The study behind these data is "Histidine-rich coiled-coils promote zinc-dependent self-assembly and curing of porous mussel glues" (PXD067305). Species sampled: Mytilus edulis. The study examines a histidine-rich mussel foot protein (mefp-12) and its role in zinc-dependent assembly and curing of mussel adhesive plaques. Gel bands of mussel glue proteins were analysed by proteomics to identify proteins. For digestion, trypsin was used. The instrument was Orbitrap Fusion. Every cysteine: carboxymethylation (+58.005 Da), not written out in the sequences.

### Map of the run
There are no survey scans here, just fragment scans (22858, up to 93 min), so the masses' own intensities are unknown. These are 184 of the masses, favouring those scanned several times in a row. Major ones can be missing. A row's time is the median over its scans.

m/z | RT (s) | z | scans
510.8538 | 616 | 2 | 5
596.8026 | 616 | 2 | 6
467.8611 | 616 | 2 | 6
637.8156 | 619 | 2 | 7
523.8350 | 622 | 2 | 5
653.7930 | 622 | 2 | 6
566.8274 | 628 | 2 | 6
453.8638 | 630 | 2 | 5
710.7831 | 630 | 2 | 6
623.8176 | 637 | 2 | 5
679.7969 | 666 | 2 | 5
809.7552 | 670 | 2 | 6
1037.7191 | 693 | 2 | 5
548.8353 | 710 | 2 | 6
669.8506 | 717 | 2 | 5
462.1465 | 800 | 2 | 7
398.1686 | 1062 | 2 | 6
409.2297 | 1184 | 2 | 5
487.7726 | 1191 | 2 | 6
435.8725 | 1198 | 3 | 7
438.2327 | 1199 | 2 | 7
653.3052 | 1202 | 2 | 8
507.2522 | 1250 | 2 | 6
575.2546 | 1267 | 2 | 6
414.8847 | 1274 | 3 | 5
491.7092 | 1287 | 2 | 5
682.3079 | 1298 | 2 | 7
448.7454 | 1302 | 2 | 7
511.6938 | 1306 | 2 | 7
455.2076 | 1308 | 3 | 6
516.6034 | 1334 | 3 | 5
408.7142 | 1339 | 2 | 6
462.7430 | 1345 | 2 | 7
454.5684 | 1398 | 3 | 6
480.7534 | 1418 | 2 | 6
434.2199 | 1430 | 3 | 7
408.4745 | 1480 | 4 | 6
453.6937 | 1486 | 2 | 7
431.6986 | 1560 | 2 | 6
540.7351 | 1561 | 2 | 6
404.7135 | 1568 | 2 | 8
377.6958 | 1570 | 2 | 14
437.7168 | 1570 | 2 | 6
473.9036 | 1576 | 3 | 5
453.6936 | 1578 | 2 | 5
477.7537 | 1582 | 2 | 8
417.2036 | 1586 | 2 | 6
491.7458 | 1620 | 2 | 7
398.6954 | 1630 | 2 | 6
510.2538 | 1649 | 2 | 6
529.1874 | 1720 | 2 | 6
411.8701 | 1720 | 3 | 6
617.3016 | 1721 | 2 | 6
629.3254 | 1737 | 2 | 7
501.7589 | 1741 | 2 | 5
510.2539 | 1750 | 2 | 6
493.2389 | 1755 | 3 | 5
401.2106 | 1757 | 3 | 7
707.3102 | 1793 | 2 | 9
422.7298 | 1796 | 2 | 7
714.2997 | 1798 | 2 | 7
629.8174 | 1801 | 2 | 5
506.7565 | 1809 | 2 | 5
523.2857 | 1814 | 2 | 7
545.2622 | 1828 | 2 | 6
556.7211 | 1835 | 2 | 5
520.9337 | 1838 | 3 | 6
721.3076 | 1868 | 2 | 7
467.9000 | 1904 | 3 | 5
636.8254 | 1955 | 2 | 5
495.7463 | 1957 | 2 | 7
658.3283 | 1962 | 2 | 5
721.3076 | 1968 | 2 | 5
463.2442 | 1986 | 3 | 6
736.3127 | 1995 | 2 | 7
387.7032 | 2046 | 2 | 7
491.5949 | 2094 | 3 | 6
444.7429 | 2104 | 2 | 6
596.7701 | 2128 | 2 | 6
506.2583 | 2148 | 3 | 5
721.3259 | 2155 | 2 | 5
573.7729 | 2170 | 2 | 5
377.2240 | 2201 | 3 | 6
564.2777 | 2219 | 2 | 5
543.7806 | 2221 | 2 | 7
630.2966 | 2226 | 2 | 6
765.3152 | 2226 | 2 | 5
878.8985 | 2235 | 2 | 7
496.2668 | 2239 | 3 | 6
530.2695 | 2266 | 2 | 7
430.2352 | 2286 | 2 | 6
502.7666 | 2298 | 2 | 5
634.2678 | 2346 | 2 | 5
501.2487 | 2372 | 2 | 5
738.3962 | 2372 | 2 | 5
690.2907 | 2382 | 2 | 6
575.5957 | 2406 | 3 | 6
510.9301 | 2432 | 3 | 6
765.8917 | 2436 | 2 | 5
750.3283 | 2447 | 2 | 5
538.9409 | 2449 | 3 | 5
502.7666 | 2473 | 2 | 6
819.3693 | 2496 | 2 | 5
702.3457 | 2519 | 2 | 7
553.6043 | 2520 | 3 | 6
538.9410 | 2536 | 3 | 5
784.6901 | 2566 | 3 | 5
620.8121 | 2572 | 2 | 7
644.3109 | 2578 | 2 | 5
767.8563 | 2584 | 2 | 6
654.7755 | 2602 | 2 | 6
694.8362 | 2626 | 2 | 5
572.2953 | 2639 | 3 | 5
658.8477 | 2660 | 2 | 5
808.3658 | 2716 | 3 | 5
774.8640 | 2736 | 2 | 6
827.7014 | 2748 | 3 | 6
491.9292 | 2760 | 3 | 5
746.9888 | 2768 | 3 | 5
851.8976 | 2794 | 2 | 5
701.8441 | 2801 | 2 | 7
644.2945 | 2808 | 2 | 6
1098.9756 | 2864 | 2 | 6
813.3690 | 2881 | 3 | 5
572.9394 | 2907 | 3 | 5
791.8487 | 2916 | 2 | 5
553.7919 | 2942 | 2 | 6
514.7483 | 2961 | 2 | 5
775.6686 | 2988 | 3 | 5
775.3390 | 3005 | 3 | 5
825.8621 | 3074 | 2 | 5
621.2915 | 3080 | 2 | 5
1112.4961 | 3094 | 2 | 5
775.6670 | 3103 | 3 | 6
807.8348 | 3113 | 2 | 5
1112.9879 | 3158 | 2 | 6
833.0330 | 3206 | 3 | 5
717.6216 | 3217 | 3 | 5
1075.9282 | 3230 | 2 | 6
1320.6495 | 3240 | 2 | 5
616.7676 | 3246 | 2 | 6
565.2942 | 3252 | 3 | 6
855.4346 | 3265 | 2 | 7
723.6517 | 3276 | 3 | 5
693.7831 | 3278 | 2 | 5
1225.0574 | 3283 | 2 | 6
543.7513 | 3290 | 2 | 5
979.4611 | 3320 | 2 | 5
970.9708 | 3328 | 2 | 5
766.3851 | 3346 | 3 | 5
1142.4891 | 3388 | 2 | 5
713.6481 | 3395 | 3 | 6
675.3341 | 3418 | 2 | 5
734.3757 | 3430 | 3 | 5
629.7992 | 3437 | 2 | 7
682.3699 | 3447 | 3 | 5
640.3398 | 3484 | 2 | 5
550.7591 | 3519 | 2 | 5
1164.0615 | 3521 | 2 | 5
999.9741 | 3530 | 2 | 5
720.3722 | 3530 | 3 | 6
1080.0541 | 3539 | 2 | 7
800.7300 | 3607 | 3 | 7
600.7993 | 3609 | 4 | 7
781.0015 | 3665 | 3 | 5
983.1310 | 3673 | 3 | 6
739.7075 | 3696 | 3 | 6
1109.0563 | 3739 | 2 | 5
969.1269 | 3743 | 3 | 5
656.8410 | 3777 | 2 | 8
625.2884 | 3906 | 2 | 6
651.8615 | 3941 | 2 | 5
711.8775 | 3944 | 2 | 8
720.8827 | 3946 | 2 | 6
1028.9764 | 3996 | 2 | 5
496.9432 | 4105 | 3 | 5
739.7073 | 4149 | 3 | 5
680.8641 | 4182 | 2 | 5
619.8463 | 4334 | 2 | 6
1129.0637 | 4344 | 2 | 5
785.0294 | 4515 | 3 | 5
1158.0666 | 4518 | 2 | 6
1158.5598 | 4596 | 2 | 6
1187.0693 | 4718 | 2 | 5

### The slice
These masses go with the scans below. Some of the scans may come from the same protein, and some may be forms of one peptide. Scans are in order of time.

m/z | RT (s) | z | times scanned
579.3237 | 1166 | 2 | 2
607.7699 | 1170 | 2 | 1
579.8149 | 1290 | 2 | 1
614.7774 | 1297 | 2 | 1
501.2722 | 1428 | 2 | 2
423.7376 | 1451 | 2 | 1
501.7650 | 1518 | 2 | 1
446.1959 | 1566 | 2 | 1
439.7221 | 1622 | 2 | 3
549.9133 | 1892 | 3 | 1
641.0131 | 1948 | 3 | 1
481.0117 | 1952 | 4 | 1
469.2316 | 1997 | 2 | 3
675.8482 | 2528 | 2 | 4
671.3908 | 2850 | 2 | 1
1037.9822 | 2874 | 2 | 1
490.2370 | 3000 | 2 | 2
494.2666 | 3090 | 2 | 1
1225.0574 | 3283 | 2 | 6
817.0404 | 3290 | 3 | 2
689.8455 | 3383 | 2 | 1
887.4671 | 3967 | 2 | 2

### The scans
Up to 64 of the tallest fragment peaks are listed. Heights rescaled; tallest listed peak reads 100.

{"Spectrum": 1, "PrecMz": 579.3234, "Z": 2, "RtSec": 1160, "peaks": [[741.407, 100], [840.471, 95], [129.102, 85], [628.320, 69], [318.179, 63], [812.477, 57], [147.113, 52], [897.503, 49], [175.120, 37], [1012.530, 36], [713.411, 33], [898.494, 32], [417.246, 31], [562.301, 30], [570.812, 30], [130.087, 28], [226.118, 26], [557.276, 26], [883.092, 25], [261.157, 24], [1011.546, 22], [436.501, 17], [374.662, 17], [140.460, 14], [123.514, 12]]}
Best hit: RSNQAALVGNK, 99%
Fragment assignments: 147.113 y1; 261.157 y2; 318.179 y3; 417.246 y4; 557.276 b5; 628.320 b6; 741.407 b7; 840.471 b8; 897.503 b9; 1011.546 b10; 129.102 y1-H2O; 130.087 y1-NH3; 713.411 a7; 812.477 a8; 570.812 parent-NH3++

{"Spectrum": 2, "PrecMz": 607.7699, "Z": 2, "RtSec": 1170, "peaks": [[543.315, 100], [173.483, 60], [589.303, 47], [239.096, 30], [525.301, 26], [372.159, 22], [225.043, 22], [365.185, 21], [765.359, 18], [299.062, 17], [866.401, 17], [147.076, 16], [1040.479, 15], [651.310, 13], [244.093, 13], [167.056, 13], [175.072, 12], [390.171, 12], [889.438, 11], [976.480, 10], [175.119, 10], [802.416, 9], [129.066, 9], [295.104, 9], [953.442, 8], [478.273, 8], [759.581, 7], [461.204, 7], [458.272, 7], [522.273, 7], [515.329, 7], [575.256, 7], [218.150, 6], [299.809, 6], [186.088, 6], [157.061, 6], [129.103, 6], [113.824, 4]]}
Best hit: SSSSTNEM(ox)TVR, 99%
Fragment assignments: 175.119 y1; 522.273 y4; 651.310 y5; 765.359 y6; 866.401 y7; 953.442 y8; 1040.479 y9; 175.072 b2; 458.272 y4-CH4SO; 889.438 y8-CH4SO; 157.061 b2-H2O; 244.093 b3-H2O; 147.076 a2

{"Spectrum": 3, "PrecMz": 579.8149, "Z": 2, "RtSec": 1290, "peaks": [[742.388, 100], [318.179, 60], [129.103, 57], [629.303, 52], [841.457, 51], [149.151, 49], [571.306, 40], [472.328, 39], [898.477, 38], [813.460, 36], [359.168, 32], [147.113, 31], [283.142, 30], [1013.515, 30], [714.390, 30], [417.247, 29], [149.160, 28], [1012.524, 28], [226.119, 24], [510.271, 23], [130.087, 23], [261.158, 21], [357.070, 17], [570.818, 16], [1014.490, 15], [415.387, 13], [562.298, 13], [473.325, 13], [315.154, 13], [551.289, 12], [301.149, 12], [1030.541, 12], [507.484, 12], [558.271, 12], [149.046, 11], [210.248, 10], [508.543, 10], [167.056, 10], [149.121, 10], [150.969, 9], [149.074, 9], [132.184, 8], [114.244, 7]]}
Relative to scan 1, this peptide measures about 0.98 Da heavier. Shared peaks include scan 1's y1, y2, y3 and y4. Moved by the same mass: that scan's b5 to 558.271, b6 to 629.303, b7 to 742.388, b8 to 841.457, b9 to 898.477.
Best hit: RSN(deam)QAALVGNK, 95%
Fragment assignments: 147.113 y1; 261.158 y2; 318.179 y3; 417.247 y4; 359.168 b3; 558.271 b5; 629.303 b6; 315.154 b6++; 742.388 b7; 841.457 b8; 898.477 b9; 1012.524 b10; 129.103 y1-H2O; 130.087 y1-NH3; 301.149 y3-NH3; 714.390 a7; 813.460 a8; 570.818 parent-H2O++; 571.306 parent-NH3++

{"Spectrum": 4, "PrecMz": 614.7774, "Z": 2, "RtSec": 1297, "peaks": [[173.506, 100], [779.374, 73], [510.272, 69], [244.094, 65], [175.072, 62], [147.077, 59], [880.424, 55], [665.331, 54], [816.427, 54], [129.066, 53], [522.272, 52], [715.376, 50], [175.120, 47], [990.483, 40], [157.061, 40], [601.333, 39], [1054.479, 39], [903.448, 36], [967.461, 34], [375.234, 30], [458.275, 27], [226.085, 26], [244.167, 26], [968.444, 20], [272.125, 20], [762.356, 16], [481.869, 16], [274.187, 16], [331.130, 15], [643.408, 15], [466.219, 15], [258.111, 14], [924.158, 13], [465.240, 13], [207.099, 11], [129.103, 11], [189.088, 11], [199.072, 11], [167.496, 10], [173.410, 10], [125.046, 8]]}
Against scan 2, the neutral mass is about 14.01 Da heavier. The peaks in common include that scan's b2, y1 and y4. Moved by the same mass: that scan's y5 to 665.331, y6 to 779.374, y7 to 880.424, y8 to 967.461, y9 to 1054.479.
Best hit: SSSSTNE(me)M(ox)TVR, 90%
Fragment assignments: 175.120 y1; 274.187 y2; 375.234 y3; 522.272 y4; 665.331 y5; 779.374 y6; 880.424 y7; 967.461 y8; 1054.479 y9; 175.072 b2; 458.275 y4-CH4SO; 601.333 y5-CH4SO; 715.376 y6-CH4SO; 762.356 y6-NH3; 816.427 y7-CH4SO; 990.483 y9-CH4SO; 157.061 b2-H2O; 244.094 b3-H2O; 331.130 b4-H2O; 147.077 a2; 189.088 internal ST; 258.111 internal NE(me)

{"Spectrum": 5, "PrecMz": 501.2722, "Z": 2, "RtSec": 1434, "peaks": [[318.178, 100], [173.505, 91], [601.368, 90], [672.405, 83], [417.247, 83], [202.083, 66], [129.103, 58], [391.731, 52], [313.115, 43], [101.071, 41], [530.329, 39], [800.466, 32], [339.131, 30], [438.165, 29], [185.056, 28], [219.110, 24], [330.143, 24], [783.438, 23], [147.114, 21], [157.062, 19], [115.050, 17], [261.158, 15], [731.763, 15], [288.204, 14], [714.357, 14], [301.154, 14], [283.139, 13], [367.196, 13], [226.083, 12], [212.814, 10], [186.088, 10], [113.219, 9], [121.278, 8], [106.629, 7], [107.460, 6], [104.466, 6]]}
Relative to scan 1, the neutral mass is about 156.10 Da lighter. Recurring here: that scan's y1, y2, y3 and y4.
Best hit: SNQAALVGNK, 99%
Fragment assignments: 147.114 y1; 261.158 y2; 318.178 y3; 417.247 y4; 530.329 y5; 601.368 y6; 672.405 y7; 800.466 y8; 202.083 b2; 330.143 b3; 129.103 y1-H2O; 301.154 y3-NH3; 783.438 y8-NH3; 185.056 b2-NH3; 313.115 b3-NH3; 101.071 Q immonium

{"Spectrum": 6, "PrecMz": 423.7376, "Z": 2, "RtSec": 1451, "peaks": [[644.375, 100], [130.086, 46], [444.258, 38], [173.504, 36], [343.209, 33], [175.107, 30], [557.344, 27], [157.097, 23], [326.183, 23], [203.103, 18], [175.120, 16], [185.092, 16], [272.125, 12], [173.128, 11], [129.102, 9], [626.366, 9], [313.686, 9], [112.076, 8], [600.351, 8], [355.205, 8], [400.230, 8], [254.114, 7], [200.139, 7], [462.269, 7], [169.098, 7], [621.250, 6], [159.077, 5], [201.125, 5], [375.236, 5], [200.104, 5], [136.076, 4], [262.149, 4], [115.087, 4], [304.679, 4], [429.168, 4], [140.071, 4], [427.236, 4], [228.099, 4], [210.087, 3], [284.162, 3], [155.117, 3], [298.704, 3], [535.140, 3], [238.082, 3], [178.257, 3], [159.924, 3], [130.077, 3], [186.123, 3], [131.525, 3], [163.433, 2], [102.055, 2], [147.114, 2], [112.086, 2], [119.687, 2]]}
Best hit: TTSLTPAR, 90%
Fragment assignments: 175.120 y1; 343.209 y3; 444.258 y4; 557.344 y5; 644.375 y6; 203.103 b2; 326.183 y3-NH3; 427.236 y4-NH3; 626.366 y6-H2O; 313.686 y6-H2O++; 185.092 b2-H2O; 272.125 b3-H2O; 175.107 a2; 169.098 internal PA; 173.128 internal SL-CO; 201.125 internal SL; 112.086 R-NH3 immonium

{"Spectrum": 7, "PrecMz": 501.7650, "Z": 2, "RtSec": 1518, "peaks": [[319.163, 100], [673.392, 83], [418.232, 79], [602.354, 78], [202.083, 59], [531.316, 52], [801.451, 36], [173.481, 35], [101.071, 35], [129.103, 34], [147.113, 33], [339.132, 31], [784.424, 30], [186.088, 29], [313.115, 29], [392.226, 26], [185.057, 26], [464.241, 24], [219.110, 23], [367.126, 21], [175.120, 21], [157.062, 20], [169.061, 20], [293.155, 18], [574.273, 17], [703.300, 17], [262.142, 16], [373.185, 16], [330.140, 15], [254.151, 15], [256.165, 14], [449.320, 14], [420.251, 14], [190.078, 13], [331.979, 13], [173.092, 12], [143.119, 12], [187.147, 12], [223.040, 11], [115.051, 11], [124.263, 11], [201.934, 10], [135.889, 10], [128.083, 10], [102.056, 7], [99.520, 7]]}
Compared with scan 5, this peptide measures about 0.99 Da heavier. Recurring here: that scan's b2, b3 and y1. Shifted by that mass: scan 5's y2 to 262.142, y3 to 319.163, y4 to 418.232, y5 to 531.316, y6 to 602.354.
Best hit: SNQAALVGN(deam)K, 99%
Fragment assignments: 147.113 y1; 262.142 y2; 319.163 y3; 418.232 y4; 531.316 y5; 602.354 y6; 673.392 y7; 801.451 y8; 202.083 b2; 330.140 b3; 129.103 y1-H2O; 784.424 y8-NH3; 185.057 b2-NH3; 313.115 b3-NH3; 256.165 internal AAL; 101.071 Q immonium

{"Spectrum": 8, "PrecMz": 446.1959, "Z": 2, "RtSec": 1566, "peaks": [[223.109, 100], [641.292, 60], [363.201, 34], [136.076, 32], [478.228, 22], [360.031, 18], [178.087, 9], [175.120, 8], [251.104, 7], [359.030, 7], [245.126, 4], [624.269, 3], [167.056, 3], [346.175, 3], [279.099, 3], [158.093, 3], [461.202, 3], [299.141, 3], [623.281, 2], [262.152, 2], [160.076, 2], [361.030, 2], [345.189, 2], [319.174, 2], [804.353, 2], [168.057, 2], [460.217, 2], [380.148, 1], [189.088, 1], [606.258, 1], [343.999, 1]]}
Best hit: SYYDTSR, 99%
Fragment assignments: 175.120 y1; 262.152 y2; 363.201 y3; 478.228 y4; 641.292 y5; 804.353 y6; 251.104 b2; 158.093 y1-NH3; 245.126 y2-NH3; 345.189 y3-H2O; 346.175 y3-NH3; 460.217 y4-H2O; 461.202 y4-NH3; 623.281 y5-H2O; 624.269 y5-NH3; 223.109 a2; 189.088 internal TS; 279.099 internal YD; 380.148 internal YDT; 136.076 Y immonium

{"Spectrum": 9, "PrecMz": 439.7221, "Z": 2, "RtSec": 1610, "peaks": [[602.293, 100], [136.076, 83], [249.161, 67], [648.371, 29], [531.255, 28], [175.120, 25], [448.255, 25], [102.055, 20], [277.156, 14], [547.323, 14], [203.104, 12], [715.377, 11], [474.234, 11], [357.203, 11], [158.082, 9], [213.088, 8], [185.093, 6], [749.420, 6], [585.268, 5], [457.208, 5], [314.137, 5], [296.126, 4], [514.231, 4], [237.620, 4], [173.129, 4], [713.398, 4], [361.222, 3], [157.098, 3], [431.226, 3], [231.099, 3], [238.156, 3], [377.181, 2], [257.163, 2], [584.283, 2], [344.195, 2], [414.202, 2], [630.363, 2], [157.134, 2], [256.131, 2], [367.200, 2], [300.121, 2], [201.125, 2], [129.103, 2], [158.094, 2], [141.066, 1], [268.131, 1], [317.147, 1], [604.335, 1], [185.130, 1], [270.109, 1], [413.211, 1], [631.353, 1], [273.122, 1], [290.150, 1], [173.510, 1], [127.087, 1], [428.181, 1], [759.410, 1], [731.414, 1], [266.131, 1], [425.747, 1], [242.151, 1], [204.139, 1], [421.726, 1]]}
Best hit: YLAGPSDR, 99%
Fragment assignments: 175.120 y1; 290.150 y2; 377.181 y3; 474.234 y4; 237.620 y4++; 531.255 y5; 266.131 y5++; 602.293 y6; 715.377 y7; 277.156 b2; 158.094 y1-NH3; 273.122 y2-NH3; 457.208 y4-NH3; 514.231 y5-NH3; 584.283 y6-H2O; 585.268 y6-NH3; 249.161 a2; 157.098 internal PS-CO; 157.134 internal LA-CO; 185.093 internal PS; 185.130 internal LA; 242.151 internal LAG; 300.121 internal PSD; 136.076 Y immonium

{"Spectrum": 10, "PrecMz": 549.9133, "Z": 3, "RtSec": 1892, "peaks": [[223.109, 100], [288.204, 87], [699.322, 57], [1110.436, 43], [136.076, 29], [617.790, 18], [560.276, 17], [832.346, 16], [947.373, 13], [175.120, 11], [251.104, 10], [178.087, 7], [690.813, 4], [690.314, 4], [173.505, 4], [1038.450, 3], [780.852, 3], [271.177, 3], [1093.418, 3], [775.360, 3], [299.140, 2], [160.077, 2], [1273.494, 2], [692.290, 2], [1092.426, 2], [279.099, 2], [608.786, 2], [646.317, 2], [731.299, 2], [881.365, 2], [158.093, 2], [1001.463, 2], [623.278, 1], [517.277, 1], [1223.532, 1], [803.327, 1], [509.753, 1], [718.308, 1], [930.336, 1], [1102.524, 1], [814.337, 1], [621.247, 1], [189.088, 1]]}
Best hit: SYYDTSREENDIR, 99%
Fragment assignments: 175.120 y1; 288.204 y2; 517.277 y4; 646.317 y5; 775.360 y6; 509.753 y8++; 560.276 y9++; 617.790 y10++; 699.322 y11++; 780.852 y12++; 251.104 b2; 158.093 y1-NH3; 271.177 y2-NH3; 1001.463 y8-NH3; 1102.524 y9-NH3; 608.786 y10-H2O++; 690.314 y11-H2O++; 690.813 y11-NH3++; 223.109 a2; 189.088 internal TS; 279.099 internal YD; 136.076 Y immonium

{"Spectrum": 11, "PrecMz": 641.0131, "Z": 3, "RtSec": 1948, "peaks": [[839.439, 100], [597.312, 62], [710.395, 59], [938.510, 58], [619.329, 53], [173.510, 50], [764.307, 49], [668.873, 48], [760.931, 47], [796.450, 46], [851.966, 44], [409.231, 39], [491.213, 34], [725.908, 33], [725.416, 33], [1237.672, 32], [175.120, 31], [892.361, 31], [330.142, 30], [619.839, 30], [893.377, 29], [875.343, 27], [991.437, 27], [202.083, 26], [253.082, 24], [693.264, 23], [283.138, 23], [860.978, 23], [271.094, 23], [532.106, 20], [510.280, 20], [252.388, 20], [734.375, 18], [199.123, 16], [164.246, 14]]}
Relative to scan 5, the neutral mass is about 919.49 Da heavier. The peaks in common include that scan's b2 and b3. Moved by the same mass: scan 5's y3 to 1237.672 (y11 here).
Best hit: SNQAALVGNKVEISTPHR, 99%
Fragment assignments: 175.120 y1; 409.231 y3; 510.280 y4; 597.312 y5; 710.395 y6; 839.439 y7; 938.510 y8; 1237.672 y11; 668.873 y12++; 725.416 y13++; 760.931 y14++; 796.450 y15++; 202.083 b2; 330.142 b3; 851.966 y16-NH3++

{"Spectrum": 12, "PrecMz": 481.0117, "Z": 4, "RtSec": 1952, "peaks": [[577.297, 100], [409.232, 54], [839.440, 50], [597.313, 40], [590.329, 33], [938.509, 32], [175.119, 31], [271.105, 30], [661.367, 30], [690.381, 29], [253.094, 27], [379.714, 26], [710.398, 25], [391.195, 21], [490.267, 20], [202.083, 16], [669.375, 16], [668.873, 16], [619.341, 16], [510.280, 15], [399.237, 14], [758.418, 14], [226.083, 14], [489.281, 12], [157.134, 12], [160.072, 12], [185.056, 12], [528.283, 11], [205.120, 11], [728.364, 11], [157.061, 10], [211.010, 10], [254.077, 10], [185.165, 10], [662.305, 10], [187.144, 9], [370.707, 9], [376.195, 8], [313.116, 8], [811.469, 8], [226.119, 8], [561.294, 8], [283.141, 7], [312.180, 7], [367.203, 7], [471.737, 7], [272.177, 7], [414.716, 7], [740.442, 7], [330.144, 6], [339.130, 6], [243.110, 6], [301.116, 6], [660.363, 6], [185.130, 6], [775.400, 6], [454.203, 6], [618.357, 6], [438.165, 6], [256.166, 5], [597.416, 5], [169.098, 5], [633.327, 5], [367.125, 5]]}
The same neutral mass as scan 11, at another charge and at about the same time. Shared peaks include that scan's y1, y3, y4, y5, y6, y7, y8 and y12++.
Best hit: SNQAALVGNKVEISTPHR, 99%
Fragment assignments: 175.119 y1; 312.180 y2; 409.232 y3; 205.120 y3++; 510.280 y4; 597.313 y5; 710.398 y6; 839.440 y7; 938.509 y8; 619.341 y11++; 668.873 y12++; 202.083 b2; 330.144 b3; 660.363 y12-NH3++; 185.056 b2-NH3; 313.116 b3-NH3; 454.203 b5-H2O; 256.166 internal AAL; 399.237 internal VGNK; 669.375 y12++ iso1

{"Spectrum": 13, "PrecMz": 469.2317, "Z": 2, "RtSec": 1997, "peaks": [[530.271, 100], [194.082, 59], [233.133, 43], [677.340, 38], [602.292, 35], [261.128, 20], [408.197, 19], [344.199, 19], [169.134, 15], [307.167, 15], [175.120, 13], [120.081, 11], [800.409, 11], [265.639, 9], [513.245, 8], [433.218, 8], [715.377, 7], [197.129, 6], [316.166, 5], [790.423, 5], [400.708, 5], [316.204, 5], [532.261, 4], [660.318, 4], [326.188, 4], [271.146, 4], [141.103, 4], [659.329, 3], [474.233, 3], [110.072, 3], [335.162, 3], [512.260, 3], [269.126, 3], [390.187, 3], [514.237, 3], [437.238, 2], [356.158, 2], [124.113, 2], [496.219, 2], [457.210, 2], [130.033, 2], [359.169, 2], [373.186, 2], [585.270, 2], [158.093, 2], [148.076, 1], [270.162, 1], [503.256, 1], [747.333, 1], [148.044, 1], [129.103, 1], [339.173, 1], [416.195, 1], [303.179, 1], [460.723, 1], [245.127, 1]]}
Best hit: M(ox)LFPGNSR, 99%
Fragment assignments: 175.120 y1; 433.218 y4; 530.271 y5; 265.639 y5++; 677.340 y6; 339.173 y6++; 790.423 y7; 261.128 b2; 408.197 b3; 158.093 y1-NH3; 245.127 y2-NH3; 359.169 y3-NH3; 416.195 y4-NH3; 512.260 y5-H2O; 513.245 y5-NH3; 659.329 y6-H2O; 660.318 y6-NH3; 197.129 b2-CH4SO; 344.199 b3-CH4SO; 390.187 b3-H2O; 233.133 a2; 437.238 parent-CH4SO++; 460.723 parent-NH3++; 269.126 internal PGN; 356.158 internal PGNS; 120.081 F immonium

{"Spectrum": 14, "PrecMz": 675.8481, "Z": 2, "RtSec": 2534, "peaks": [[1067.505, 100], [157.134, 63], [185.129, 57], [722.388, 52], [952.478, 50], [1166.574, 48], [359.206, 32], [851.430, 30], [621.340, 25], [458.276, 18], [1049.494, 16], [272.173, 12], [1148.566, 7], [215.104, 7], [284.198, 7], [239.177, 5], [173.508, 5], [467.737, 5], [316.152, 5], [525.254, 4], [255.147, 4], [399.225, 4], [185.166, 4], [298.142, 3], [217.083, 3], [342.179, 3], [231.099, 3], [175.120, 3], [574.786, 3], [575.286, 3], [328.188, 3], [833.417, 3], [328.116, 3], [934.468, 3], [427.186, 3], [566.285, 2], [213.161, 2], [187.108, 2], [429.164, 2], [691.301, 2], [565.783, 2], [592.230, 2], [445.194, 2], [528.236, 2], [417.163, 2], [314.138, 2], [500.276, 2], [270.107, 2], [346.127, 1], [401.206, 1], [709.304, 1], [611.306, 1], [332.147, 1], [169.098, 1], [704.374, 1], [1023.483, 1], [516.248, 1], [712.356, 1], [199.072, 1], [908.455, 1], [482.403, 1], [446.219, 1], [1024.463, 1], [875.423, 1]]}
Best hit: ALVDTETYVSPR, 99%
Fragment assignments: 175.120 y1; 272.173 y2; 359.206 y3; 458.276 y4; 621.340 y5; 722.388 y6; 851.430 y7; 952.478 y8; 1067.505 y9; 1166.574 y10; 185.129 b2; 284.198 b3; 399.225 b4; 500.276 b5; 255.147 y2-NH3; 342.179 y3-NH3; 704.374 y6-H2O; 833.417 y7-H2O; 934.468 y8-H2O; 467.737 y8-H2O++; 1049.494 y9-H2O; 525.254 y9-H2O++; 1148.566 y10-H2O; 574.786 y10-H2O++; 611.306 b6-H2O; 712.356 b7-H2O; 875.423 b8-H2O; 157.134 a2; 169.098 internal VS-H2O; 185.166 internal LV-CO; 187.108 internal VS; 199.072 internal DT-H2O; 213.161 internal LV; 215.104 internal VD; 217.083 internal DT; 231.099 internal TE; 298.142 internal VDT-H2O; 314.138 internal TET-H2O; 316.152 internal VDT; 328.116 internal DTE-H2O; 328.188 internal LVD; 332.147 internal TET; 346.127 internal DTE; 445.194 internal VDTE; 575.286 y10-H2O++ iso1

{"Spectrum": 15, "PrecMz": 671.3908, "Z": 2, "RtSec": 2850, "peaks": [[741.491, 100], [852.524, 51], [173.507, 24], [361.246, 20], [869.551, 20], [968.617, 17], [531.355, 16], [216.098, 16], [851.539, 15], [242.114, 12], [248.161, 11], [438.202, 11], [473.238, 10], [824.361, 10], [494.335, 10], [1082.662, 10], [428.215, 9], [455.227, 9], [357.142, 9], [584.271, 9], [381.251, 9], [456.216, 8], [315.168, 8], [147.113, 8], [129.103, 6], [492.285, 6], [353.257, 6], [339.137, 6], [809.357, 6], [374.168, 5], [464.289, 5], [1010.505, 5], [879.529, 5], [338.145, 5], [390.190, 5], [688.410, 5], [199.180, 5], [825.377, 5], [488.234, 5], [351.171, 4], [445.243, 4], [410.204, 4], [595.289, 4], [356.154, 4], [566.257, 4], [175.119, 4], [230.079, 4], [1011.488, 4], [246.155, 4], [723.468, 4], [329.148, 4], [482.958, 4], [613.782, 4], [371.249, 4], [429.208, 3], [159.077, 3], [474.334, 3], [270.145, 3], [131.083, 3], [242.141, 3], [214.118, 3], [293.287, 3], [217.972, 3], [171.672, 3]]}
Best hit: GTTNVQPLGILTK, 99%
Fragment assignments: 147.113 y1; 248.161 y2; 361.246 y3; 474.334 y4; 531.355 y5; 741.491 y7; 371.249 y7++; 869.551 y8; 968.617 y9; 1082.662 y10; 159.077 b2; 374.168 b4; 473.238 b5; 129.103 y1-H2O; 851.539 y8-H2O; 852.524 y8-NH3; 242.114 b3-H2O; 356.154 b4-H2O; 357.142 b4-NH3; 455.227 b5-H2O; 456.216 b5-NH3; 584.271 b6-NH3; 131.083 a2; 445.243 a5; 214.118 internal NV; 216.098 internal TN; 315.168 internal TNV; 381.251 internal PLGI; 494.335 internal PLGIL

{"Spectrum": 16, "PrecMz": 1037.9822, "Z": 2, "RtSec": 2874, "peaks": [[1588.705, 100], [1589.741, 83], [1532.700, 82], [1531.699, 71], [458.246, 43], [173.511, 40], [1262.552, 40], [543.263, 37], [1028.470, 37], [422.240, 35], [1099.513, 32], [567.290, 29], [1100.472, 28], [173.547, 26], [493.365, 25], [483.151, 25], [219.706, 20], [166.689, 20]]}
Best hit: GPM(ox)LAGPATYASTASDSAFSR as its M+1 isotope, 90%
Fragment assignments: 567.290 y5; 1028.470 y10; 1099.513 y11; 1262.552 y12; 1531.699 y15; 1588.705 y16; 543.263 b6; 422.240 b5-CH4SO; 1532.700 y15 iso1

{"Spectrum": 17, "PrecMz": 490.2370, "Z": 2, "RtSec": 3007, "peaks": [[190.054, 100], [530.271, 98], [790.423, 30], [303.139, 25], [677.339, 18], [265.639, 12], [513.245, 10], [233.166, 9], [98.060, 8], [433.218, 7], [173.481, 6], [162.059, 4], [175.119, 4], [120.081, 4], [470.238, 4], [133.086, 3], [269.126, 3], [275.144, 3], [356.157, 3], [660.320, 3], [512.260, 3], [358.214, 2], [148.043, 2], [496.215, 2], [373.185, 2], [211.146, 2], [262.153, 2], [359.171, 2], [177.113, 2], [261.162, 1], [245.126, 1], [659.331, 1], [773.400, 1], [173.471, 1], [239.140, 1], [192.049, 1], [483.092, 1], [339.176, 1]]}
Compared with scan 13, this peptide measures about 42.01 Da heavier. Shared peaks include scan 13's y1, y4, y5, y5++, y6, y6++ and y7. Shifted by that mass: that scan's b2 to 303.139.
Best hit: (ac)-M(ox)LFPGNSR, 99%
Fragment assignments: 175.119 y1; 262.153 y2; 433.218 y4; 530.271 y5; 265.639 y5++; 677.339 y6; 339.176 y6++; 790.423 y7; 190.054 b1; 303.139 b2; 245.126 y2-NH3; 359.171 y3-NH3; 512.260 y5-H2O; 513.245 y5-NH3; 659.331 y6-H2O; 660.320 y6-NH3; 773.400 y7-NH3; 239.140 b2-CH4SO; 162.059 a1; 275.144 a2; 233.166 internal LF-CO; 261.162 internal LF; 269.126 internal PGN; 356.157 internal PGNS; 358.214 internal LFP; 120.081 F immonium

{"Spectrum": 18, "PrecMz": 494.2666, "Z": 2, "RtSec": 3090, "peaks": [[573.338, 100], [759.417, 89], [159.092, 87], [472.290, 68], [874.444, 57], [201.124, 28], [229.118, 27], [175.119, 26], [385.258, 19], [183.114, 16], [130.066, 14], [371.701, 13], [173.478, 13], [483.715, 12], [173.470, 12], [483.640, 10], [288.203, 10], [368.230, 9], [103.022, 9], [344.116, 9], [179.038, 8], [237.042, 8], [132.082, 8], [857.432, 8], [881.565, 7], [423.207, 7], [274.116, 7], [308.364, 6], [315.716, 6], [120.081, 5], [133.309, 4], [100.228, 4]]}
Best hit: LDWTSPLR, 99%
Fragment assignments: 175.119 y1; 288.203 y2; 385.258 y3; 472.290 y4; 573.338 y5; 759.417 y6; 874.444 y7; 229.118 b2; 368.230 y3-NH3; 371.701 y6-NH3++; 201.124 a2; 159.092 W immonium

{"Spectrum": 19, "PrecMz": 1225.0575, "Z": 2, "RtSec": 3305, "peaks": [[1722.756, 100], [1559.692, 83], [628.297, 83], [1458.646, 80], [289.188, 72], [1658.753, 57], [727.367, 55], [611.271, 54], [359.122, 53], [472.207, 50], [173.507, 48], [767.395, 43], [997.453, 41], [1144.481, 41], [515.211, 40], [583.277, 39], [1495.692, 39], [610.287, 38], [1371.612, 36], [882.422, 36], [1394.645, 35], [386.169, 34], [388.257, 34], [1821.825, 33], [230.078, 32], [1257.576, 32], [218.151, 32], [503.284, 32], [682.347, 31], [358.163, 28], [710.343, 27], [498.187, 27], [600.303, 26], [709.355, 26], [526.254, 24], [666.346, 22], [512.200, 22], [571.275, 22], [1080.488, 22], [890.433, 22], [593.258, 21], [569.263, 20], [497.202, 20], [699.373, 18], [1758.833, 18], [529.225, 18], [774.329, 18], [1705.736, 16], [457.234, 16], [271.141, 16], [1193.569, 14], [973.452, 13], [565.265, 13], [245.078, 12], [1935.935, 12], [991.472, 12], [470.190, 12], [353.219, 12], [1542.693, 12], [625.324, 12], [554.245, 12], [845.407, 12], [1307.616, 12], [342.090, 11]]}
Best hit: GVNDELVYTSNLM(ox)DDTYDVAAK, 99%
Fragment assignments: 218.151 y2; 289.188 y3; 388.257 y4; 503.284 y5; 666.346 y6; 767.395 y7; 882.422 y8; 997.453 y9; 1144.481 y10; 1257.576 y11; 1371.612 y12; 1458.646 y13; 1559.692 y14; 1722.756 y15; 1821.825 y16; 271.141 b3; 386.169 b4; 515.211 b5; 628.297 b6; 727.367 b7; 890.433 b8; 991.472 b9; 1080.488 y10-CH4SO; 1193.569 y11-CH4SO; 1307.616 y12-CH4SO; 1394.645 y13-CH4SO; 1495.692 y14-CH4SO; 1658.753 y15-CH4SO; 1705.736 y15-NH3; 497.202 b5-H2O; 498.187 b5-NH3; 610.287 b6-H2O; 611.271 b6-NH3; 709.355 b7-H2O; 710.343 b7-NH3; 600.303 a6; 699.373 a7; 230.078 internal ND; 245.078 internal DE; 358.163 internal DEL; 359.122 internal NDE; 457.234 internal DELV; 472.207 internal NDEL

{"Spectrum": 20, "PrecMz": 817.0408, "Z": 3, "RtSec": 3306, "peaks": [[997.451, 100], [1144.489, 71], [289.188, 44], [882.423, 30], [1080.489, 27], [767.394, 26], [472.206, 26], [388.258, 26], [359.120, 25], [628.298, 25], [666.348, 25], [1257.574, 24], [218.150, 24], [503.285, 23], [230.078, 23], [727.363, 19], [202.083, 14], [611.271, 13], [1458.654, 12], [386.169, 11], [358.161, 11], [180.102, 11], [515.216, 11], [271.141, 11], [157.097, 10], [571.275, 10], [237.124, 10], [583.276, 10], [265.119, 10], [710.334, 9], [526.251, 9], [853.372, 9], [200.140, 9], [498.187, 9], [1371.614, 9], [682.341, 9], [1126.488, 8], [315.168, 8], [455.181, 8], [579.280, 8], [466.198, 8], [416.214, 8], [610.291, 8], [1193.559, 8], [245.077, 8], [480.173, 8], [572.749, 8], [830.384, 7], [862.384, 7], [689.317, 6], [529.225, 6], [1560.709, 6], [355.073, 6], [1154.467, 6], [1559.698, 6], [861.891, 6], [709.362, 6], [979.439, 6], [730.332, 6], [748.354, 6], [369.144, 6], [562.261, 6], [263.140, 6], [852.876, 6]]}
The same neutral mass as scan 19, at another charge and at about the same time. Recurring here: that scan's y7, y8, y9, y10, y11, y12, y13 and y14.
Best hit: GVNDELVYTSNLM(ox)DDTYDVAAK, 99%
Fragment assignments: 218.150 y2; 289.188 y3; 388.258 y4; 503.285 y5; 666.348 y6; 767.394 y7; 882.423 y8; 997.451 y9; 1144.489 y10; 572.749 y10++; 1257.574 y11; 1371.614 y12; 1458.654 y13; 1559.698 y14; 861.891 y15++; 157.097 b2; 271.141 b3; 386.169 b4; 515.216 b5; 628.298 b6; 727.363 b7; 200.140 y2-H2O; 979.439 y9-H2O; 1080.489 y10-CH4SO; 1126.488 y10-H2O; 852.876 y15-H2O++; 853.372 y15-NH3++; 369.144 b4-NH3; 498.187 b5-NH3; 610.291 b6-H2O; 611.271 b6-NH3; 709.362 b7-H2O; 710.334 b7-NH3; 202.083 internal SN; 230.078 internal ND; 237.124 internal YT-CO; 245.077 internal DE; 263.140 internal VY; 265.119 internal YT; 315.168 internal SNL; 358.161 internal DEL; 359.120 internal NDE; 416.214 internal TSNL; 466.198 internal YTSN; 472.206 internal NDEL; 1560.709 y14 iso1

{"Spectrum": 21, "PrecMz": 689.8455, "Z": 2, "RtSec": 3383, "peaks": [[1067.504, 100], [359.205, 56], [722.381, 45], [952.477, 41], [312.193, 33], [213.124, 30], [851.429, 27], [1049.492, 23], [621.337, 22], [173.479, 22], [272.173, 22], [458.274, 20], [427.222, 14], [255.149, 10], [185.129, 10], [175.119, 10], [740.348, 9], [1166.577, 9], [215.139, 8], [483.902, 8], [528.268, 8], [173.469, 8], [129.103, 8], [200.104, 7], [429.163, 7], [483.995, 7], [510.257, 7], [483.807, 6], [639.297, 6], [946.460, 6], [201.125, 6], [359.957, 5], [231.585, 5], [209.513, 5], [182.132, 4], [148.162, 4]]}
Relative to scan 14, this peptide measures about 27.99 Da heavier. The peaks in common include scan 14's y3, y4, y5, y6, y7, y8, y9 and y10. Shifted by that mass: scan 14's b2 to 213.124, b3 to 312.193, b4 to 427.222, b5 to 528.268.
Best hit: (fo)-ALVDTETYVSPR, 90%
Fragment assignments: 175.119 y1; 272.173 y2; 359.205 y3; 458.274 y4; 621.337 y5; 722.381 y6; 851.429 y7; 952.477 y8; 1067.504 y9; 1166.577 y10; 213.124 b2; 312.193 b3; 427.222 b4; 528.268 b5; 255.149 y2-NH3; 1049.492 y9-H2O; 510.257 b5-H2O; 639.297 b6-H2O; 740.348 b7-H2O; 185.129 a2

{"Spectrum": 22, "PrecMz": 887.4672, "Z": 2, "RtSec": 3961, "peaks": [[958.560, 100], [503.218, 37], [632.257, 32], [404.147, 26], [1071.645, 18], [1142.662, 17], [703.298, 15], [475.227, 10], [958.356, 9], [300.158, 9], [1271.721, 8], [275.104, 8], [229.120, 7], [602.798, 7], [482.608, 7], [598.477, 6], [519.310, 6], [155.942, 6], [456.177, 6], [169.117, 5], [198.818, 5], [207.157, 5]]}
Best hit: (pyro)-QYEVEAIPTQITTGLK, 90%
Fragment assignments: 519.310 y5; 958.560 y9; 1071.645 y10; 1142.662 y11; 1271.721 y12; 275.104 b2; 404.147 b3; 503.218 b4; 632.257 b5; 703.298 b6; 229.120 internal EV; 300.158 internal VEA

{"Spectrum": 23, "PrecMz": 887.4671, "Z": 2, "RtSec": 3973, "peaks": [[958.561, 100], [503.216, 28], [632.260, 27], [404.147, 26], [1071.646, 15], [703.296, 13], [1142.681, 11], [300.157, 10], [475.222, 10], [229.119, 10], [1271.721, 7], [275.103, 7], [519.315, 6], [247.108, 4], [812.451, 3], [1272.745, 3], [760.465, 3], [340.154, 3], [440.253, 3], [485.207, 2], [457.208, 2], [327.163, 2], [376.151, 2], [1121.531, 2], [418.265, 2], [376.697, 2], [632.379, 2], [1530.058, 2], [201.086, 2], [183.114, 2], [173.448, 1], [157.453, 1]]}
The same precursor as scan 22 and at about the same time. Recurring here: that scan's b4, b5, b6, y5, y9, y10, y11 and y12.
Best hit: (pyro)-QYEVEAIPTQITTGLK, 99%
Fragment assignments: 418.265 y4; 519.315 y5; 760.465 y7; 958.561 y9; 1071.646 y10; 1142.681 y11; 1271.721 y12; 275.103 b2; 404.147 b3; 503.216 b4; 632.260 b5; 703.296 b6; 485.207 b4-H2O; 247.108 a2; 376.151 a3; 475.222 a4; 201.086 internal EA; 229.119 internal EV; 300.157 internal VEA; 440.253 internal IPTQ

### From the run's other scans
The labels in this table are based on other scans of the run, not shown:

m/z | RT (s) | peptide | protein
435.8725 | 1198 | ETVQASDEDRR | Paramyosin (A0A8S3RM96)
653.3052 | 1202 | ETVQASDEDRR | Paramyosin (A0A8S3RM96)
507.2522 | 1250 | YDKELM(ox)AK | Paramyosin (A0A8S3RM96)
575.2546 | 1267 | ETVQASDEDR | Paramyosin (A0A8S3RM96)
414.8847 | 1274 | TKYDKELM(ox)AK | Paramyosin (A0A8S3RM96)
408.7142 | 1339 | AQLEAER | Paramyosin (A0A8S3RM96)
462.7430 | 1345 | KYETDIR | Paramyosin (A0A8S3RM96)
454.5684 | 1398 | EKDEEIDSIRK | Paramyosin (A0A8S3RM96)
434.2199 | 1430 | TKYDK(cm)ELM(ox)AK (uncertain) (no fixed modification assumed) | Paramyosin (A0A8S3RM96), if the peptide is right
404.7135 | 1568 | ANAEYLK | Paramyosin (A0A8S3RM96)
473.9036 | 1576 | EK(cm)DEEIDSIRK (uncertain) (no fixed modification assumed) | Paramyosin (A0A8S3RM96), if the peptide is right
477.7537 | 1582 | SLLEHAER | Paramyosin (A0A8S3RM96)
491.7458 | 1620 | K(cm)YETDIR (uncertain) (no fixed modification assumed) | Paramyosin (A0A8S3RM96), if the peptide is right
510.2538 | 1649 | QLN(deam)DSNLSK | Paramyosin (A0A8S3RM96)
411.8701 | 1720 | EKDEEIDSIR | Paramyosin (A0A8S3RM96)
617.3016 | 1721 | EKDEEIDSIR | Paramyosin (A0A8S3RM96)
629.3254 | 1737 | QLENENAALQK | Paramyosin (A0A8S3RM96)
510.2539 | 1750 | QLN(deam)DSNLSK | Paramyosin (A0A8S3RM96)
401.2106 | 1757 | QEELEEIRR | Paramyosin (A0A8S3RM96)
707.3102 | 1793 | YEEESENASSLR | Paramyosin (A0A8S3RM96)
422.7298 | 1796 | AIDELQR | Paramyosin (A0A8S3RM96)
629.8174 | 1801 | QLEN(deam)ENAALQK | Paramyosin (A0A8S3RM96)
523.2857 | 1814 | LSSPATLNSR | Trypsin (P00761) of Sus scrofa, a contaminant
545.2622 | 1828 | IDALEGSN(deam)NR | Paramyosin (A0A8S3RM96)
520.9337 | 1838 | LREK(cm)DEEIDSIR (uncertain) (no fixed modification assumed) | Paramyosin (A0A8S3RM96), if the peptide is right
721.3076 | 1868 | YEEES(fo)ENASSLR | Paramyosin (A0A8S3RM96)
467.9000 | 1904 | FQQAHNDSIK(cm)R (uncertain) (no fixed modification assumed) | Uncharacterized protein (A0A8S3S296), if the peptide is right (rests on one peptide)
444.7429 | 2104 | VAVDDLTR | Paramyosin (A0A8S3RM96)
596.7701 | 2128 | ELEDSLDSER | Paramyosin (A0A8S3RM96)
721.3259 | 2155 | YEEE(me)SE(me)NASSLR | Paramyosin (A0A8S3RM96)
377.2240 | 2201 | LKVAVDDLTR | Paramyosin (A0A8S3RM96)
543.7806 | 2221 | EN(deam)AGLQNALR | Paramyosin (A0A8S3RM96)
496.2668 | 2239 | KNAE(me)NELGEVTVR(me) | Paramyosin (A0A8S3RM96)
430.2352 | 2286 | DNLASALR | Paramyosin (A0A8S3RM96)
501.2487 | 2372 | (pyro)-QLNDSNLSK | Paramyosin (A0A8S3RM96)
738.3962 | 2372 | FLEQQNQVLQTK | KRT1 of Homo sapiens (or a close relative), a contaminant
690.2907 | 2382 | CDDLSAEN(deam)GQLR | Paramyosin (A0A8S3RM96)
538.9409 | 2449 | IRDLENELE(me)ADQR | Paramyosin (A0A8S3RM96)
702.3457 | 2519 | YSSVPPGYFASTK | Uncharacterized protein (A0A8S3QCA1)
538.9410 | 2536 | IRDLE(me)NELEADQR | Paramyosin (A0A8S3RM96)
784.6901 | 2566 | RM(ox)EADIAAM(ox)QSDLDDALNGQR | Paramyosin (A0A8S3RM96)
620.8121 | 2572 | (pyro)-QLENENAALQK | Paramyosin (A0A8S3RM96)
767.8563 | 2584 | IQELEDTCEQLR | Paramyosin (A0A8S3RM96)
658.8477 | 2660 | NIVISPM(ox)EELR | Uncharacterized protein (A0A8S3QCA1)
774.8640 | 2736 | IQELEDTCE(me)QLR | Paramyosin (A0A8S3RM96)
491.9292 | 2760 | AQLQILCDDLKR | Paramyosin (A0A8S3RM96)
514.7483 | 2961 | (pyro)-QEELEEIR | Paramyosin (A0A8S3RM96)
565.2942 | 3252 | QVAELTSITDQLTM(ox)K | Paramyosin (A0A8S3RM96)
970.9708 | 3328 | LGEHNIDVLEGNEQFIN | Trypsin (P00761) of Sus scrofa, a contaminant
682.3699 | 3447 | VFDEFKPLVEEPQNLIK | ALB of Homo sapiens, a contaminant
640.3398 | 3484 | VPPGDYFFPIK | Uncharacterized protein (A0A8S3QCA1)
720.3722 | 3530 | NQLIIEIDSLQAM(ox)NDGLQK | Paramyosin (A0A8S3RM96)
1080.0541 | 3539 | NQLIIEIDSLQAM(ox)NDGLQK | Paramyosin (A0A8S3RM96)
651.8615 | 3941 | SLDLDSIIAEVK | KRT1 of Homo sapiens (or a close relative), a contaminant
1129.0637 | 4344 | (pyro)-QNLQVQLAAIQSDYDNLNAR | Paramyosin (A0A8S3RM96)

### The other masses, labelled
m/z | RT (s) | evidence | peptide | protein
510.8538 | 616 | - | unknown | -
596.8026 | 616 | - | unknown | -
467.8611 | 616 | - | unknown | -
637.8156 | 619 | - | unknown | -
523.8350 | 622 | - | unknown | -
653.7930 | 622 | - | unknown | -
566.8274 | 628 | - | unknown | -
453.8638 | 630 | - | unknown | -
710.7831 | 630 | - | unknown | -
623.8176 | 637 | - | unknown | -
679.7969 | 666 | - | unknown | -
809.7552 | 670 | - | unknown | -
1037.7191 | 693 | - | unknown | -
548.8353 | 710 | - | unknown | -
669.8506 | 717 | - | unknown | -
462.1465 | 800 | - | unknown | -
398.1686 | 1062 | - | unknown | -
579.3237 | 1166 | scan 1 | RSNQAALVGNK | a variant or close relative of Uncharacterized protein (A0A8S3QCA1)
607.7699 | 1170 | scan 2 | SSSSTNEM(ox)TVR | Uncharacterized protein (A0A8S3QCA1)
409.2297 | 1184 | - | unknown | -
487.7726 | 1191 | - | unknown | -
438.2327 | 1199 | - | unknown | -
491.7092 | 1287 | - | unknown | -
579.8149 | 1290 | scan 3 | RSN(deam)QAALVGNK | a variant or close relative of Uncharacterized protein (A0A8S3QCA1)
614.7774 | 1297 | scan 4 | SSSSTNE(me)M(ox)TVR | Uncharacterized protein (A0A8S3QCA1)
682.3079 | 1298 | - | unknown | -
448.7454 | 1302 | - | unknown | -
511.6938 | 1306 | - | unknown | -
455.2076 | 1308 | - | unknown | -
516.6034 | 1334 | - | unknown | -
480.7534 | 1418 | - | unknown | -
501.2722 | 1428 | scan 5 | SNQAALVGNK | a variant or close relative of Uncharacterized protein (A0A8S3QCA1)
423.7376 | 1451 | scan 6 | TTSLTPAR | Uncharacterized protein (A0A8S3QCA1)
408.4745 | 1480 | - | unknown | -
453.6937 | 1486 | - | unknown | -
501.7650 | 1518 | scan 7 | SNQAALVGN(deam)K | a variant or close relative of Uncharacterized protein (A0A8S3QCA1)
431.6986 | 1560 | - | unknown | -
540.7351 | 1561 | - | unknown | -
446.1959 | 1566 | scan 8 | SYYDTSR | Uncharacterized protein (A0A8S3QCA1)
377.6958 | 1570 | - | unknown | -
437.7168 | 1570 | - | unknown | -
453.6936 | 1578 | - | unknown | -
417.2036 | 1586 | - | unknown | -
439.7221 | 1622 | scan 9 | YLAGPSDR | Uncharacterized protein (A0A8S3QCA1)
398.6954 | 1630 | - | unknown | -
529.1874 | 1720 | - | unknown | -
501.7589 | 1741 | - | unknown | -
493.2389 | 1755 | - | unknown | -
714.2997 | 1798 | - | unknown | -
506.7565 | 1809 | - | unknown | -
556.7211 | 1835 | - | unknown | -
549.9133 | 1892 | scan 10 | SYYDTSREENDIR | Uncharacterized protein (A0A8S3QCA1)
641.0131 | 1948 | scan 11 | SNQAALVGNKVEISTPHR | a variant or close relative of Uncharacterized protein (A0A8S3QCA1)
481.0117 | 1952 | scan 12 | SNQAALVGNKVEISTPHR | a variant or close relative of Uncharacterized protein (A0A8S3QCA1)
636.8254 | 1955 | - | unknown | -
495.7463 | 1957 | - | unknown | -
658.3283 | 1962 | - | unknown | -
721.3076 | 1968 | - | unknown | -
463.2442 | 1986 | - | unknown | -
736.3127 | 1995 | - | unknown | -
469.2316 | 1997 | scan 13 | M(ox)LFPGNSR | Uncharacterized protein (A0A8S3QCA1)
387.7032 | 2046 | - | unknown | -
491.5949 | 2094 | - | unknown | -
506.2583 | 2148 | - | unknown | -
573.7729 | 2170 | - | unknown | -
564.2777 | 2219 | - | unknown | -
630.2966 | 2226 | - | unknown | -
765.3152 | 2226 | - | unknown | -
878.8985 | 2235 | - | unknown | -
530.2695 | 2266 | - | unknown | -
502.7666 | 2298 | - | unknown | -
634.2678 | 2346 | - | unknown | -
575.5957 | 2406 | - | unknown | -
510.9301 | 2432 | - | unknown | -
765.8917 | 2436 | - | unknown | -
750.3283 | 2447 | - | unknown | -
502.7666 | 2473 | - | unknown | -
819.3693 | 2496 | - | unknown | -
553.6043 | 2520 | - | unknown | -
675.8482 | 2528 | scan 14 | ALVDTETYVSPR | a variant or close relative of Uncharacterized protein (A0A8S3QCA1)
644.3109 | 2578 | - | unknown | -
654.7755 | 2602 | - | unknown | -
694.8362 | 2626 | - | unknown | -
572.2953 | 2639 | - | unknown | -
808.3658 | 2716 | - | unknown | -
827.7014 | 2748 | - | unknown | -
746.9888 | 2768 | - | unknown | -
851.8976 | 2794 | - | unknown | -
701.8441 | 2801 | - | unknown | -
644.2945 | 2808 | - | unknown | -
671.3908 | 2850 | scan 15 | GTTNVQPLGILTK | Uncharacterized protein (A0A8S3QCA1)
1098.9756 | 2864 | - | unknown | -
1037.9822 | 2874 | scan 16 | GPM(ox)LAGPATYASTASDSAFSR as its M+1 isotope | Uncharacterized protein (A0A8S3QCA1)
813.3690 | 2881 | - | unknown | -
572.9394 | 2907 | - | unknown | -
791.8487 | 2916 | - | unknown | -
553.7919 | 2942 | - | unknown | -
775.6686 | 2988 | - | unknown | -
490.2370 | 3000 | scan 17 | (ac)-M(ox)LFPGNSR | Uncharacterized protein (A0A8S3QCA1)
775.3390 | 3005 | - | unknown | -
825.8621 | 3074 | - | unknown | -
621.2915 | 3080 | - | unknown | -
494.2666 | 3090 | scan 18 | LDWTSPLR | Uncharacterized protein (A0A8S3QCA1)
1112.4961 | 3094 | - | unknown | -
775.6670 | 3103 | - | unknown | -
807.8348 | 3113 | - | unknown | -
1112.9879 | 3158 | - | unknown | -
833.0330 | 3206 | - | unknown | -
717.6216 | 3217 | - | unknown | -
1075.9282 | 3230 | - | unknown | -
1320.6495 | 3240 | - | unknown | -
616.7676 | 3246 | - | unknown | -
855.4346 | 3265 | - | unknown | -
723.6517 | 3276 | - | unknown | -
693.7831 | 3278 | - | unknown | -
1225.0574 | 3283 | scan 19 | GVNDELVYTSNLM(ox)DDTYDVAAK | Uncharacterized protein (A0A8S3QCA1)
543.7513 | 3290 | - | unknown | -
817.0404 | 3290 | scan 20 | GVNDELVYTSNLM(ox)DDTYDVAAK | Uncharacterized protein (A0A8S3QCA1)
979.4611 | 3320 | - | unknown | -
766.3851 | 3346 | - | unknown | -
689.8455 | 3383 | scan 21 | (fo)-ALVDTETYVSPR | a variant or close relative of Uncharacterized protein (A0A8S3QCA1)
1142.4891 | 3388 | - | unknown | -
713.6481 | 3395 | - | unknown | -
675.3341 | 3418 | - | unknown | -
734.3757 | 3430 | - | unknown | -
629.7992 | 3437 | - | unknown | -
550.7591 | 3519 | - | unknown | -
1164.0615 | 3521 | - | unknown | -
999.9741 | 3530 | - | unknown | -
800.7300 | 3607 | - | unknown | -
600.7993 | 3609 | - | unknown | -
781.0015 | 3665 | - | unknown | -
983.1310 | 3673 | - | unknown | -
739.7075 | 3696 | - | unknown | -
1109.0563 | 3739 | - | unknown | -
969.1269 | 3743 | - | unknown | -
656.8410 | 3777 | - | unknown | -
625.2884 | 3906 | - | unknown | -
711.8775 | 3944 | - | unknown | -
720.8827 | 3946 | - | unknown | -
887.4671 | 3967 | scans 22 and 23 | (pyro)-QYEVEAIPTQITTGLK | a variant or close relative of Uncharacterized protein (A0A8S3QCA1)
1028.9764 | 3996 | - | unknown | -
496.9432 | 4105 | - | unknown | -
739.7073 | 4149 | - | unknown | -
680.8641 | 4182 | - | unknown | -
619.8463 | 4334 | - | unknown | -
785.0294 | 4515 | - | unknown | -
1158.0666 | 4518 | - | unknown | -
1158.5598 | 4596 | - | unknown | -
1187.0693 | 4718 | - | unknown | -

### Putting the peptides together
- Scans 1, 2, 3, 4, 5, 6, 7, 8, 9, 10, 11, 12, 13, 14, 15, 16, 17, 18, 19, 20, 21, 22 and 23: 15 peptides of Uncharacterized protein (MEDL_7520, A0A8S3QCA1) or of its close relatives.